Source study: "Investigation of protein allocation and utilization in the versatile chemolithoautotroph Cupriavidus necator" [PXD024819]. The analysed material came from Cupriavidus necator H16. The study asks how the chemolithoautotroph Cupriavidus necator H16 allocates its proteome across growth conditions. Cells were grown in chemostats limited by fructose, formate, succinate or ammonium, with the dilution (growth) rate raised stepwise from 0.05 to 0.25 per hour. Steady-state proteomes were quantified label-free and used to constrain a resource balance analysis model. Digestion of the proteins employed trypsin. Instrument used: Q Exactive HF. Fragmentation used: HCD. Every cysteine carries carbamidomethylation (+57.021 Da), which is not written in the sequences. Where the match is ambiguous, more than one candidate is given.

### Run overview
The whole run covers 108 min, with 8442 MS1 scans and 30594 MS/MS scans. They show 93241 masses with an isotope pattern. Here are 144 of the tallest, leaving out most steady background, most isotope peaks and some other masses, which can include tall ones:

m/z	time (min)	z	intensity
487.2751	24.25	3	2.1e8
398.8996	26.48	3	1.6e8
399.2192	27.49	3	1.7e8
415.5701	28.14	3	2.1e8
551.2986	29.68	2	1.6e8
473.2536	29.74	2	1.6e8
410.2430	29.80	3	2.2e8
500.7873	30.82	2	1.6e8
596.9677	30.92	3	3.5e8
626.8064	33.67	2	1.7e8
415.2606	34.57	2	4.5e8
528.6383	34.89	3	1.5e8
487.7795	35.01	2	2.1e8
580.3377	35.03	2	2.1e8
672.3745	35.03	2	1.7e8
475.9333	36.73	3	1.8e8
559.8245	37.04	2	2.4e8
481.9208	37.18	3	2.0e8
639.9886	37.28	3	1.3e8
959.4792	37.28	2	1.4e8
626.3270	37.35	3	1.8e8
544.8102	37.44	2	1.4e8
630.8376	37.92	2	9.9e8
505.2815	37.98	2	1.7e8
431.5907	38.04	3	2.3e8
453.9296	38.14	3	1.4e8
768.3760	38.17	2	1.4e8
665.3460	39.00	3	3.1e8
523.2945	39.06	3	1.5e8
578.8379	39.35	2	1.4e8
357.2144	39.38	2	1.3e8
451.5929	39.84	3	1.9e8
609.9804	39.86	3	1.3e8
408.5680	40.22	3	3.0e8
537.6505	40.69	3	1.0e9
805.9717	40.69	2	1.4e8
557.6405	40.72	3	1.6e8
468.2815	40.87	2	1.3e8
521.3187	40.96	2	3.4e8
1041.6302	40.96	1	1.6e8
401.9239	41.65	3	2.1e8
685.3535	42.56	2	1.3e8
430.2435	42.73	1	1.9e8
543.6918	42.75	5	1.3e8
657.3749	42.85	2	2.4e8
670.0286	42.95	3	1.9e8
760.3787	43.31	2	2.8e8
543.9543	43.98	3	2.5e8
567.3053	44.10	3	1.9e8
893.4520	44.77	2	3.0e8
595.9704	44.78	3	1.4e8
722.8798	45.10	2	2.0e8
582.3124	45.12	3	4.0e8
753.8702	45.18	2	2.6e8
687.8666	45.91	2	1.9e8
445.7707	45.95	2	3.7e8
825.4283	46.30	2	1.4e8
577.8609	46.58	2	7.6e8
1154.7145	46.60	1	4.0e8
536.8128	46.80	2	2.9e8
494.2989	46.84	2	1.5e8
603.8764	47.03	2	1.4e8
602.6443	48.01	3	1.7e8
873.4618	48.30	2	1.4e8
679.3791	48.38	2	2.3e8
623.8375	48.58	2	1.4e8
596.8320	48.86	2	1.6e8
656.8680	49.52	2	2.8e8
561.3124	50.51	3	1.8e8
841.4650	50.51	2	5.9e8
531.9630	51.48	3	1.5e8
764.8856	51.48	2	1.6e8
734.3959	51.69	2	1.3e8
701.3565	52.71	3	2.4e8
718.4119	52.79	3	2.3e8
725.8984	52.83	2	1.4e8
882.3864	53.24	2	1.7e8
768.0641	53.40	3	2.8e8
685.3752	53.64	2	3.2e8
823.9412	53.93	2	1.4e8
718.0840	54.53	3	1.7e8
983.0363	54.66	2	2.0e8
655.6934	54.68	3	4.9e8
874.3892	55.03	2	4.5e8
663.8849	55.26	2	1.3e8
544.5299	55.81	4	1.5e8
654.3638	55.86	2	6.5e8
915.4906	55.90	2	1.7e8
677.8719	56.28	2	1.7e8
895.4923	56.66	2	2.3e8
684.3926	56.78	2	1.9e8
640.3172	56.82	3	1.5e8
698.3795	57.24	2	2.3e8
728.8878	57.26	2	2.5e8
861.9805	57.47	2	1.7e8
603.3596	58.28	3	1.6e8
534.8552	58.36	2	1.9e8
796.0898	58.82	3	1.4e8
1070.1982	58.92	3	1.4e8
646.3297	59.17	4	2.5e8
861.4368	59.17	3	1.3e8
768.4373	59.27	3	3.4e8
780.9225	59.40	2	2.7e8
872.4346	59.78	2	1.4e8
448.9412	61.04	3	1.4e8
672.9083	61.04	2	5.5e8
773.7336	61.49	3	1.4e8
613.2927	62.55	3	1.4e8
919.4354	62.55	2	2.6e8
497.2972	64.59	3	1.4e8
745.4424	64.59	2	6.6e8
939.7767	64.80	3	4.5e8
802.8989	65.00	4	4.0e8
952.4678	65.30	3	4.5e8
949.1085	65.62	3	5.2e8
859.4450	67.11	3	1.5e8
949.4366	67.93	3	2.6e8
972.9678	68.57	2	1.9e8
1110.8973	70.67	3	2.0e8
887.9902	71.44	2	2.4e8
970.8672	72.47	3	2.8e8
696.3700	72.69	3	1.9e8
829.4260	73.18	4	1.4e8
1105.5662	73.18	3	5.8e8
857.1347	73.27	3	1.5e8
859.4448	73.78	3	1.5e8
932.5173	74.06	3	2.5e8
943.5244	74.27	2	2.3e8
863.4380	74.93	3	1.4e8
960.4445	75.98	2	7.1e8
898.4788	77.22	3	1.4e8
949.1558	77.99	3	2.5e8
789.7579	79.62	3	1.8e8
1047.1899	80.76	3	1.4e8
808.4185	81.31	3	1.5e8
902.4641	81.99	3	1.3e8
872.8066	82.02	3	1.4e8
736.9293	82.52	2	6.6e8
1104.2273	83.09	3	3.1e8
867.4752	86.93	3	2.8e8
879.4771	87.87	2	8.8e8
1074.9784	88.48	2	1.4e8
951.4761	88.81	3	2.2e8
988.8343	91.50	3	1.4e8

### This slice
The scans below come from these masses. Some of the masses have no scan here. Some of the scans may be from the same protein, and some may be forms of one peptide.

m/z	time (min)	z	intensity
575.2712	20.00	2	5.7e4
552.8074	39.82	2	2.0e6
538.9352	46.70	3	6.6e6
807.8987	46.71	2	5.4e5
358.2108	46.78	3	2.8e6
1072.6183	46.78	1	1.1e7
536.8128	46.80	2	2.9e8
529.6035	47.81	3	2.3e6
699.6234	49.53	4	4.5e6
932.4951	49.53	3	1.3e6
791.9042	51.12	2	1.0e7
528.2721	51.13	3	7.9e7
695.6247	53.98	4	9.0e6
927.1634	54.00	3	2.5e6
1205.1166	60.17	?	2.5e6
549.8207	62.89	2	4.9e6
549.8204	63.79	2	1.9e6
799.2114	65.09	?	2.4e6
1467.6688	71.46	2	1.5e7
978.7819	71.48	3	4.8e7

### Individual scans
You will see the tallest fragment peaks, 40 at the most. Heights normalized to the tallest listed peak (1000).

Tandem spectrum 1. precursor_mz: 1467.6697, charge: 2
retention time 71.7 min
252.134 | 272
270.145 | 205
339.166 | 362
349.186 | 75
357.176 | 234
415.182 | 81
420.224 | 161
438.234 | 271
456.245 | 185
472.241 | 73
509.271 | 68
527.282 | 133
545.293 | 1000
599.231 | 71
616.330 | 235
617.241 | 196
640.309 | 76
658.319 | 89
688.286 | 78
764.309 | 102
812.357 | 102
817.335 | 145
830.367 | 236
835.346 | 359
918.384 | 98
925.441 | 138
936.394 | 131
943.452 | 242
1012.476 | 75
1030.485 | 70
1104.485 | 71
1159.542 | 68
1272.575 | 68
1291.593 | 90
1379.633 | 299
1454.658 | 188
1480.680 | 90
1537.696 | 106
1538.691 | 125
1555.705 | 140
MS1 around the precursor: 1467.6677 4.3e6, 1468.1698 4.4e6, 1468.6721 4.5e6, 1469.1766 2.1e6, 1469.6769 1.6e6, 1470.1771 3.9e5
Match: AALDTWGDISFNYTPTDTSDFAPTASVA, 0.90
From: Ribulose bisphosphate carboxylase large chain, chromosomal (cbbL1, Q0K1E0) (or a close relative)
Assigned peaks: 252.134 = internal APT-H2O, 270.145 = internal APT, 357.176 = internal PTAS, 415.182 = internal TPTD, 456.245 = internal PTASV, 472.241 = b5, 527.282 = y6-H2O, 545.293 = y6, 616.330 = y7, 617.241 = internal PTDTSD, 640.309 = b6-H2O, 658.319 = b6, 812.357 = b8-H2O, 830.367 = b8, 925.441 = b9-H2O, 943.452 = b9, 1012.476 = b10-H2O, 1030.485 = b10, 1159.542 = b11-H2O, 1291.593 = b12, 1379.633 = y14, 1454.658 = b13, 1480.680 = y15, 1537.696 = b14-H2O, 1538.691 = b14-NH3, 1555.705 = b14

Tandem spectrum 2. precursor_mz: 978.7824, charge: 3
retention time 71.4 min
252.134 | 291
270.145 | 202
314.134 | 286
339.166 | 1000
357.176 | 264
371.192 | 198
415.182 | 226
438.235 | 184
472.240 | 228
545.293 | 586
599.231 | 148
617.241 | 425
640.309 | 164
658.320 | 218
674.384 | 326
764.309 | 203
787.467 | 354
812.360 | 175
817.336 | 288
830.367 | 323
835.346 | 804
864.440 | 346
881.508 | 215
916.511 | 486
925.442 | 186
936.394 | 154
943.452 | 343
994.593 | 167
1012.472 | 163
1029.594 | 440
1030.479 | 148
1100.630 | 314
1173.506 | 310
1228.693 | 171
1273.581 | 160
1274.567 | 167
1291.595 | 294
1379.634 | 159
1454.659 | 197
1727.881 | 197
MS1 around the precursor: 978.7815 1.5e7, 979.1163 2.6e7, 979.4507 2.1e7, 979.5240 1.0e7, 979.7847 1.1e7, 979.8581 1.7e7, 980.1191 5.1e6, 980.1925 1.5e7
The same neutral mass as scan 1, in a different charge state and at about the same time. Recurring here: scan 1's b6, b8, b9, b10, b12, b13, y6 and y14.
Match: AALDTWGDISFNYTPTDTSDFAPTASVA, 0.90
From: Ribulose bisphosphate carboxylase large chain, chromosomal (cbbL1, Q0K1E0) (or a close relative)
Assigned peaks: 252.134 = internal APT-H2O, 270.145 = internal APT, 314.134 = internal PTD, 357.176 = internal PTAS, 371.192 = b4, 415.182 = internal TPTD, 472.240 = b5, 545.293 = y6, 617.241 = internal PTDTSD, 640.309 = b6-H2O, 658.320 = b6, 812.360 = b8-H2O, 830.367 = b8, 925.442 = b9-H2O, 943.452 = b9, 1012.472 = b10-H2O, 1030.479 = b10, 1273.581 = b12-H2O, 1274.567 = b12-NH3, 1291.595 = b12, 1379.634 = y14, 1454.659 = b13

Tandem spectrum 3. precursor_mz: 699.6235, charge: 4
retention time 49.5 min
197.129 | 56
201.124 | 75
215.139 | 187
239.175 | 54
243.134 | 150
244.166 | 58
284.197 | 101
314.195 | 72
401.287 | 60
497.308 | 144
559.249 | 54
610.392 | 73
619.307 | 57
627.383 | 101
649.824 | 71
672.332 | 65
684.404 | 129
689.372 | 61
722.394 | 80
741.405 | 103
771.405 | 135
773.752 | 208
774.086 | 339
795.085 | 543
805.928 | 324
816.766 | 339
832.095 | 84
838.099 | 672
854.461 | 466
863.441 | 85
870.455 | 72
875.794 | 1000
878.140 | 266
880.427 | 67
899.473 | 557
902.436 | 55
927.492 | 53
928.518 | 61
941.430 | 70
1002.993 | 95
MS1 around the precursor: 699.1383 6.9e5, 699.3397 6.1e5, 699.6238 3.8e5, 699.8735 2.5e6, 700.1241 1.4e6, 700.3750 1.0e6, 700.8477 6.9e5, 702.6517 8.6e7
Match: VALEAM[Oxidation]VLARN[Deamidated]EGRDILNEGPEILR, 0.95
From: Ribulose bisphosphate carboxylase large chain, chromosomal (cbbL1, Q0K1E0) (or a close relative)
Assigned peaks: 215.139 = internal LE-CO, 243.134 = internal LE, 284.197 = b3, 314.195 = y5^2+, 401.287 = y3, 627.383 = y5, 684.404 = y6, 689.372 = y18^3+, 722.394 = y19^3+, 741.405 = y13^2+, 771.405 = y20^3+, 795.085 = y21^3+, 805.928 = y14^2+, 838.099 = y22^3+, 863.441 = y15^2+, 875.794 = y23^3+, 899.473 = y24^3+, 927.492 = y8

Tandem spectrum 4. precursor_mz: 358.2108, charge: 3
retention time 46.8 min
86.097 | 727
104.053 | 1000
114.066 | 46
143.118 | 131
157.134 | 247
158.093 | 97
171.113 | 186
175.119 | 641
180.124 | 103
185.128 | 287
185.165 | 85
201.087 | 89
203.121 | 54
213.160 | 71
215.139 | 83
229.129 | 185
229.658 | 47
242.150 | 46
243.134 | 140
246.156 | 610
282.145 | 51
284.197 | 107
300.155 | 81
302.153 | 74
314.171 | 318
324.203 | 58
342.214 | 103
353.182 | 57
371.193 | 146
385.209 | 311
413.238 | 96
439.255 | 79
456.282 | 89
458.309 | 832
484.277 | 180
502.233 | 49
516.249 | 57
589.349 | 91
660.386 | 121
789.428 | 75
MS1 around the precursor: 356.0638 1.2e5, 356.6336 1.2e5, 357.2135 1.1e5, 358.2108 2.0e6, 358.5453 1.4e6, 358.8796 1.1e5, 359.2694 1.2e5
Match: VALEAMVLAR, 0.99
From: Ribulose bisphosphate carboxylase large chain, chromosomal (cbbL1, Q0K1E0) (or a close relative)
Assigned peaks: 86.097 = imm. L/I, 104.053 = imm. M, 143.118 = a2, 157.134 = internal AL-CO, 158.093 = y1-NH3, 171.113 = b2, 175.119 = y1, 180.124 = y3^2+, 185.128 = internal AL, 185.165 = internal VL-CO, 201.087 = internal EA, 213.160 = internal VL, 215.139 = internal LE-CO, 229.129 = y2-NH3, 229.658 = y4^2+, 243.134 = internal LE, 246.156 = y2, 284.197 = b3, 302.153 = internal AMV, 314.171 = internal ALE, 342.214 = y3-NH3, 385.209 = internal ALEA, 413.238 = b4, 456.282 = a5, 458.309 = y4, 484.277 = b5, 589.349 = y5, 660.386 = y6, 789.428 = y7

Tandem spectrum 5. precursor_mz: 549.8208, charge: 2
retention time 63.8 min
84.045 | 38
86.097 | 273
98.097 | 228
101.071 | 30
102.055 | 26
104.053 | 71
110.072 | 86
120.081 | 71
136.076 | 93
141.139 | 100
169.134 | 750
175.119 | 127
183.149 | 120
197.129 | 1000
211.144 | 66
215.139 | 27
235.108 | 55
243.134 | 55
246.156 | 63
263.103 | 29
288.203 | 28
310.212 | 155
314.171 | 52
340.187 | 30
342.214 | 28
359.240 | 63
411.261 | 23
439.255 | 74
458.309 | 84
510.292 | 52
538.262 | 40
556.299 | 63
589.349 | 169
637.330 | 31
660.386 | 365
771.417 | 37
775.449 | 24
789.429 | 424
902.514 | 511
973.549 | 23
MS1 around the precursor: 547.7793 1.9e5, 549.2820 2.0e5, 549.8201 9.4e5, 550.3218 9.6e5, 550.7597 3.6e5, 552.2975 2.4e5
Relative to scan 4, this peptide measures about 26.02 Da heavier. Recurring here: scan 4's y1, y2, y4, y5, y6 and y7. Moved by the same mass: scan 4's b2 to 197.129, b3 to 310.212, b4 to 439.255, b5 to 510.292.
Match: [Delta:H(2)C(2)]-VALEAMVLAR, 0.90
From: Ribulose bisphosphate carboxylase large chain, chromosomal (cbbL1, Q0K1E0) (or a close relative)
Assigned peaks: 84.045 = imm. E-H2O, 86.097 = imm. L/I, 98.097 = a1, 102.055 = imm. E, 104.053 = imm. M, 169.134 = a2, 175.119 = y1, 197.129 = b2, 215.139 = internal LE-CO, 243.134 = internal LE, 246.156 = y2, 310.212 = b3, 314.171 = internal ALE, 342.214 = y3-NH3, 359.240 = y3, 411.261 = a4, 439.255 = b4, 458.309 = y4, 510.292 = b5, 589.349 = y5, 660.386 = y6, 771.417 = y7-H2O, 789.429 = y7, 902.514 = y8, 973.549 = y9

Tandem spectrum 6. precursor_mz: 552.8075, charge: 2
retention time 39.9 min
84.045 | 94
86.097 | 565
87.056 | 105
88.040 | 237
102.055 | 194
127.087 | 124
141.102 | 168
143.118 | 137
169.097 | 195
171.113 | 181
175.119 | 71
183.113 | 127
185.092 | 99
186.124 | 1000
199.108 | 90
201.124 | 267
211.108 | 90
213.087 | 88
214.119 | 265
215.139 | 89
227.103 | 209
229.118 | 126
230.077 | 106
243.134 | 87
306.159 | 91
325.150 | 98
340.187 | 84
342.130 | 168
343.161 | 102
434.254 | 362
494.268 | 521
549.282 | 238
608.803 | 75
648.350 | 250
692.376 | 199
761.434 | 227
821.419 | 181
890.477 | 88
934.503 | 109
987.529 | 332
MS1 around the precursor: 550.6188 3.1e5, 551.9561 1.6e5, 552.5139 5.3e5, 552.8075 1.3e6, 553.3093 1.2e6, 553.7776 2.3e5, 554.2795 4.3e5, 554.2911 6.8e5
Match: VALEAM[Dioxidation]VLAR, 0.40; other, 0.60
From: Ribulose bisphosphate carboxylase large chain, chromosomal (cbbL1, Q0K1E0) (or a close relative), if the peptide is right
Assigned peaks: 84.045 = imm. E-H2O, 86.097 = imm. L/I, 102.055 = imm. E, 143.118 = a2, 171.113 = b2, 175.119 = y1, 494.268 = y9-H2O^2+, 692.376 = y6, 821.419 = y7, 934.503 = y8, 987.529 = y9-H2O

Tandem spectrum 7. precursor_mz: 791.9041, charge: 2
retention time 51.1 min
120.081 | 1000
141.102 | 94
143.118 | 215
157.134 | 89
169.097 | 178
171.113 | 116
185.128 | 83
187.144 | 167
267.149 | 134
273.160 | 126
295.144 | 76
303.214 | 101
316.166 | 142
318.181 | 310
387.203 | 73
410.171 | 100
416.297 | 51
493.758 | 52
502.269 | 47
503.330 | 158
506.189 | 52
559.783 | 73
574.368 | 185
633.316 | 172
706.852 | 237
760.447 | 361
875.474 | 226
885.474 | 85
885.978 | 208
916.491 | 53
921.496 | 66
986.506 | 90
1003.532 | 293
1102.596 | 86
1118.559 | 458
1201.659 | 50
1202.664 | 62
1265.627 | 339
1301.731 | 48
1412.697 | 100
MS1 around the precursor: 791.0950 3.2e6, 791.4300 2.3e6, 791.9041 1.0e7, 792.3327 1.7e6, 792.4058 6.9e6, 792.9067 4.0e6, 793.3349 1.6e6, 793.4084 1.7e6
Match: GLFFDQDWASLRK, 0.99
From: Ribulose bisphosphate carboxylase large chain, chromosomal (cbbL1, Q0K1E0) (or a close relative)
Assigned peaks: 120.081 = imm. F, 143.118 = a2, 171.113 = b2, 267.149 = internal FF-CO, 295.144 = internal FF, 303.214 = y2, 318.181 = b3, 410.171 = internal FFD, 416.297 = y3, 493.758 = y8-NH3^2+, 502.269 = y8^2+, 503.330 = y4, 506.189 = internal FDQD, 559.783 = y9^2+, 574.368 = y5, 633.316 = y10^2+, 706.852 = y11^2+, 760.447 = y6, 875.474 = y7, 986.506 = y8-NH3, 1003.532 = y8, 1118.559 = y9, 1265.627 = y10, 1412.697 = y11

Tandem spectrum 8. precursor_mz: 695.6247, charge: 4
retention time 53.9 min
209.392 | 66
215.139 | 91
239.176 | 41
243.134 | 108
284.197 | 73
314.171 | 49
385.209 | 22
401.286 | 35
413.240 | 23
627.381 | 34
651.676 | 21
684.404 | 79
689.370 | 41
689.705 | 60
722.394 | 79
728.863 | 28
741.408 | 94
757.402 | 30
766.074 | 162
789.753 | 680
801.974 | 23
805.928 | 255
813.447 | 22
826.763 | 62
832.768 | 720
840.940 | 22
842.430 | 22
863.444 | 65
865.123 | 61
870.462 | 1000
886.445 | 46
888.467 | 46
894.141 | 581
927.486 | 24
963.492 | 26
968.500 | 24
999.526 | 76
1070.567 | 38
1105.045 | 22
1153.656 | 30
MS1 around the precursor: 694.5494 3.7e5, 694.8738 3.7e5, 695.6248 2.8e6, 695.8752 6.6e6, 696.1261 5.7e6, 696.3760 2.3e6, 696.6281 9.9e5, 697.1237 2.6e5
Against scan 3, the neutral mass is about 16.00 Da lighter. Shared peaks include scan 3's y5, y6, y8, y13^2+, y14^2+, y15^2+, y18^3+ and y19^3+. Shifted by that mass, divided by the ion's charge: scan 3's y20^3+ to 766.074, y21^3+ to 789.753, y22^3+ to 832.768, y24^3+ to 894.141.
Match: VALEAMVLARN[Deamidated]EGRDILNEGPEILR, 0.98
From: Ribulose bisphosphate carboxylase large chain, chromosomal (cbbL1, Q0K1E0) (or a close relative)
Assigned peaks: 215.139 = internal LE-CO, 243.134 = internal LE, 284.197 = b3, 314.171 = internal ALE, 385.209 = internal ALEA, 401.286 = y3, 413.240 = b4, 627.381 = y5, 651.676 = y17^3+, 684.404 = y6, 689.370 = y18^3+, 689.705 = y18^3+ 13C, 722.394 = y19^3+, 741.408 = y13^2+, 766.074 = y20^3+, 789.753 = y21^3+, 805.928 = y14^2+, 813.447 = y7, 832.768 = y22^3+, 863.444 = y15^2+, 870.462 = b16^2+, 894.141 = y24^3+, 927.486 = y8, 968.500 = y17-NH3^2+, 1153.656 = y10

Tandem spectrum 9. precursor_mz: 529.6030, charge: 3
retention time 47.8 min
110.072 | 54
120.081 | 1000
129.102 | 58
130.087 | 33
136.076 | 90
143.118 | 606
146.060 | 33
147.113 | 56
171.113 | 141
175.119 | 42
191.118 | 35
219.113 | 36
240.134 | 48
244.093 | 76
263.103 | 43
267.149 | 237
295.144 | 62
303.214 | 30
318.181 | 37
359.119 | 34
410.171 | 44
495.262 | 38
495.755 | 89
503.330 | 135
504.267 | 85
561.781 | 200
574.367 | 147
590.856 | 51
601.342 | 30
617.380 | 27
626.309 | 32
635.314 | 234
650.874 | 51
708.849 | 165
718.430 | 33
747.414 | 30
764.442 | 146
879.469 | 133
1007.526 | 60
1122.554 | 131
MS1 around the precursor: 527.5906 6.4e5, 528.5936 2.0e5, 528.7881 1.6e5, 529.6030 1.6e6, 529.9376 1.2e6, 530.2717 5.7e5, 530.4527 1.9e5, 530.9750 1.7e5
Against scan 7, the neutral mass is about 3.99 Da heavier. Recurring here: that scan's b2, b3, y2, y4 and y5. Moved by the same mass, divided by the ion's charge: scan 7's y6 to 764.442, y7 to 879.469, y8 to 1007.526, y8^2+ to 504.267, y9 to 1122.554.
Match: GLFFDQDW[Trp->Kynurenin]ASLRK, 0.90
From: Ribulose bisphosphate carboxylase large chain, chromosomal (cbbL1, Q0K1E0) (or a close relative)
Assigned peaks: 120.081 = imm. F, 129.102 = y1-H2O, 130.087 = y1-NH3, 143.118 = a2, 147.113 = y1, 171.113 = b2, 244.093 = internal DQ, 263.103 = internal FD, 267.149 = internal FF-CO, 295.144 = internal FF, 303.214 = y2, 318.181 = b3, 359.119 = internal DQD, 410.171 = internal FFD, 495.262 = y8-H2O^2+, 495.755 = y8-NH3^2+, 503.330 = y4, 504.267 = y8^2+, 561.781 = y9^2+, 574.367 = y5, 626.309 = y10-H2O^2+, 635.314 = y10^2+, 708.849 = y11^2+, 747.414 = y6-NH3, 764.442 = y6, 879.469 = y7, 1007.526 = y8, 1122.554 = y9

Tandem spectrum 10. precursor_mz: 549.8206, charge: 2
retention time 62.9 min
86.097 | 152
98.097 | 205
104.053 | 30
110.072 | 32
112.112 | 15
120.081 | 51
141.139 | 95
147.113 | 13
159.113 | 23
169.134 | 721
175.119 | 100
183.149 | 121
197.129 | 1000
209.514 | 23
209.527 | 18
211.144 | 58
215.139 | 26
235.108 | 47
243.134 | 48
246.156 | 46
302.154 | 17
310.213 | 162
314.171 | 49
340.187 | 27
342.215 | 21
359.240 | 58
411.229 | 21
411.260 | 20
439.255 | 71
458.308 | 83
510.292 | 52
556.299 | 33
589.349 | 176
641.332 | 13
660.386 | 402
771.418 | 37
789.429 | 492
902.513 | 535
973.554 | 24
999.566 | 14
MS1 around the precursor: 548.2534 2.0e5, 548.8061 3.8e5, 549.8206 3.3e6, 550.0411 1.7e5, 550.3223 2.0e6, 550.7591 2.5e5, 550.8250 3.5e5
Same precursor as scan 5. The peaks in common include scan 5's y2, y3, y4, y5, y6, y7, y8 and y9.
Match: [Delta:H(2)C(2)]-VALEAMVLAR, 0.85; other, 0.15
From: Ribulose bisphosphate carboxylase large chain, chromosomal (cbbL1, Q0K1E0) (or a close relative)
Assigned peaks: 86.097 = imm. L/I, 98.097 = a1, 104.053 = imm. M, 169.134 = a2, 175.119 = y1, 197.129 = b2, 215.139 = internal LE-CO, 243.134 = internal LE, 246.156 = y2, 302.154 = internal AMV, 310.213 = b3, 314.171 = internal ALE, 342.215 = y3-NH3, 359.240 = y3, 411.260 = a4, 439.255 = b4, 458.308 = y4, 510.292 = b5, 589.349 = y5, 641.332 = b6, 660.386 = y6, 771.418 = y7-H2O, 789.429 = y7, 902.513 = y8, 973.554 = y9

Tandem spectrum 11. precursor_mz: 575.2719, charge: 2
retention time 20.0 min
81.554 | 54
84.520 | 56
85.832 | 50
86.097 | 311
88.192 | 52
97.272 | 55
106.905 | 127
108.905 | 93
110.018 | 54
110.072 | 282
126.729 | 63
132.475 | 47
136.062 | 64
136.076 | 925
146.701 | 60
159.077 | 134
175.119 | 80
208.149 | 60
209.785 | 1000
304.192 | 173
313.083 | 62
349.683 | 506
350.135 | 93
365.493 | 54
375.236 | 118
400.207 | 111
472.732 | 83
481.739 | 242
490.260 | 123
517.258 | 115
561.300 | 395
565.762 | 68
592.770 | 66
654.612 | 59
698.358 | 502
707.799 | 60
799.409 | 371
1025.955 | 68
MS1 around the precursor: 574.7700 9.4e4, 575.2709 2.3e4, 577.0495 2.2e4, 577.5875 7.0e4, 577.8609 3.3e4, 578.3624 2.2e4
Match: DAYTHADLSR as its M+1 isotope, 0.99
From: Ribulose bisphosphate carboxylase large chain, chromosomal (cbbL1, Q0K1E0)
Assigned peaks: 86.097 = imm. L/I, 110.072 = imm. H, 136.076 = imm. Y, 159.077 = a2, 175.119 = y1, 349.683 = y6^2+, 350.135 = b3, 375.236 = y3, 400.207 = y7^2+, 472.732 = y8-H2O^2+, 481.739 = y8^2+, 490.260 = y4, 517.258 = y9^2+, 561.300 = y5, 565.762 = p-H2O^2+, 698.358 = y6, 799.409 = y7

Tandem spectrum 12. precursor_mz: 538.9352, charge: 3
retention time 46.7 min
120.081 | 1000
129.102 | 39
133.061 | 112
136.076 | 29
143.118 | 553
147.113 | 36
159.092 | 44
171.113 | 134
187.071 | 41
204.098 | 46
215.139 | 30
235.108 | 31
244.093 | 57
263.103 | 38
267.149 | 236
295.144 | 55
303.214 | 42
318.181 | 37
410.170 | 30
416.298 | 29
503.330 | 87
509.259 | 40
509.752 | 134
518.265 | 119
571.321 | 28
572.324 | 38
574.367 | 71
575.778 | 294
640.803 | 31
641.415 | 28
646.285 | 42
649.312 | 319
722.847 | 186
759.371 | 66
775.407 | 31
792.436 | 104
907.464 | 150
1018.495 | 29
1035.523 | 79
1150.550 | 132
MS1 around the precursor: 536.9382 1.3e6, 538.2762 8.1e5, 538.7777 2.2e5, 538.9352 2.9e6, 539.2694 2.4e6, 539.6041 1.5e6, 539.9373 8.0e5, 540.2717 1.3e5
Relative to scan 7, this peptide measures about 31.99 Da heavier. The peaks in common include that scan's b2, b3, y2, y3, y4 and y5. Moved by the same mass, divided by the ion's charge: scan 7's y6 to 792.436, y7 to 907.464, y8 to 1035.523, y8^2+ to 518.265, y9 to 1150.550.
Match: GLFFDQDW[Dioxidation]ASLRK, 0.90
From: Ribulose bisphosphate carboxylase large chain, chromosomal (cbbL1, Q0K1E0) (or a close relative)
Assigned peaks: 120.081 = imm. F, 129.102 = y1-H2O, 143.118 = a2, 147.113 = y1, 159.092 = imm. W, 171.113 = b2, 235.108 = internal FD-CO, 244.093 = internal DQ, 263.103 = internal FD, 267.149 = internal FF-CO, 295.144 = internal FF, 303.214 = y2, 318.181 = b3, 410.170 = internal FFD, 416.298 = y3, 503.330 = y4, 509.259 = y8-H2O^2+, 509.752 = y8-NH3^2+, 518.265 = y8^2+, 574.367 = y5, 575.778 = y9^2+, 640.803 = y10-NH3^2+, 649.312 = y10^2+, 722.847 = y11^2+, 775.407 = y6-NH3, 792.436 = y6, 907.464 = y7, 1018.495 = y8-NH3, 1035.523 = y8, 1150.550 = y9

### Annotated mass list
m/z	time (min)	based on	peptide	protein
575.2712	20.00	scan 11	DAYTHADLSR as its M+1 isotope	cbbL1
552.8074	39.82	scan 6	VALEAM[Dioxidation]VLAR (only a guess)	cbbL1 (or a close relative), if the peptide is right
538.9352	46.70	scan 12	GLFFDQDW[Dioxidation]ASLRK	cbbL1 (or a close relative)
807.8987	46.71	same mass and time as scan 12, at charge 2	GLFFDQDW[Dioxidation]ASLRK	cbbL1 (or a close relative)
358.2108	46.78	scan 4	VALEAMVLAR	cbbL1 (or a close relative)
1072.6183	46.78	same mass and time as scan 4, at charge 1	VALEAMVLAR	cbbL1 (or a close relative)
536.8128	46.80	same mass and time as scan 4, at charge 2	VALEAMVLAR	cbbL1 (or a close relative)
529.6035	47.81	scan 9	GLFFDQDW[Trp->Kynurenin]ASLRK	cbbL1 (or a close relative)
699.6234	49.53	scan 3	VALEAM[Oxidation]VLARN[Deamidated]EGRDILNEGPEILR	cbbL1 (or a close relative)
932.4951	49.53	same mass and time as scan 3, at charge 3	VALEAM[Oxidation]VLARN[Deamidated]EGRDILNEGPEILR	cbbL1 (or a close relative)
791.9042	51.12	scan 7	GLFFDQDWASLRK	cbbL1 (or a close relative)
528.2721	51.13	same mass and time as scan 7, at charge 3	GLFFDQDWASLRK	cbbL1 (or a close relative)
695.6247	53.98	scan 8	VALEAMVLARN[Deamidated]EGRDILNEGPEILR	cbbL1 (or a close relative)
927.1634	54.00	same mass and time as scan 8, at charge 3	VALEAMVLARN[Deamidated]EGRDILNEGPEILR	cbbL1 (or a close relative)
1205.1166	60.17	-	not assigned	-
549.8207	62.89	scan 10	[Delta:H(2)C(2)]-VALEAMVLAR	cbbL1 (or a close relative)
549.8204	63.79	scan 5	[Delta:H(2)C(2)]-VALEAMVLAR	cbbL1 (or a close relative)
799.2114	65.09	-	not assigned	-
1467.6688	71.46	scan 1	AALDTWGDISFNYTPTDTSDFAPTASVA	cbbL1 (or a close relative)
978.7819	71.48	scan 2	AALDTWGDISFNYTPTDTSDFAPTASVA	cbbL1 (or a close relative)

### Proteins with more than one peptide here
- Scans 1, 2, 3, 4, 5, 7, 8, 9, 10, 11 and 12: 5 peptides of Ribulose bisphosphate carboxylase large chain, chromosomal (cbbL1, Q0K1E0). These scans cover residues 353-375, 424-448 and 459-486 of its 486 residues. 4 of the peptides could also come from a close relative. Scan 6 may belong here too.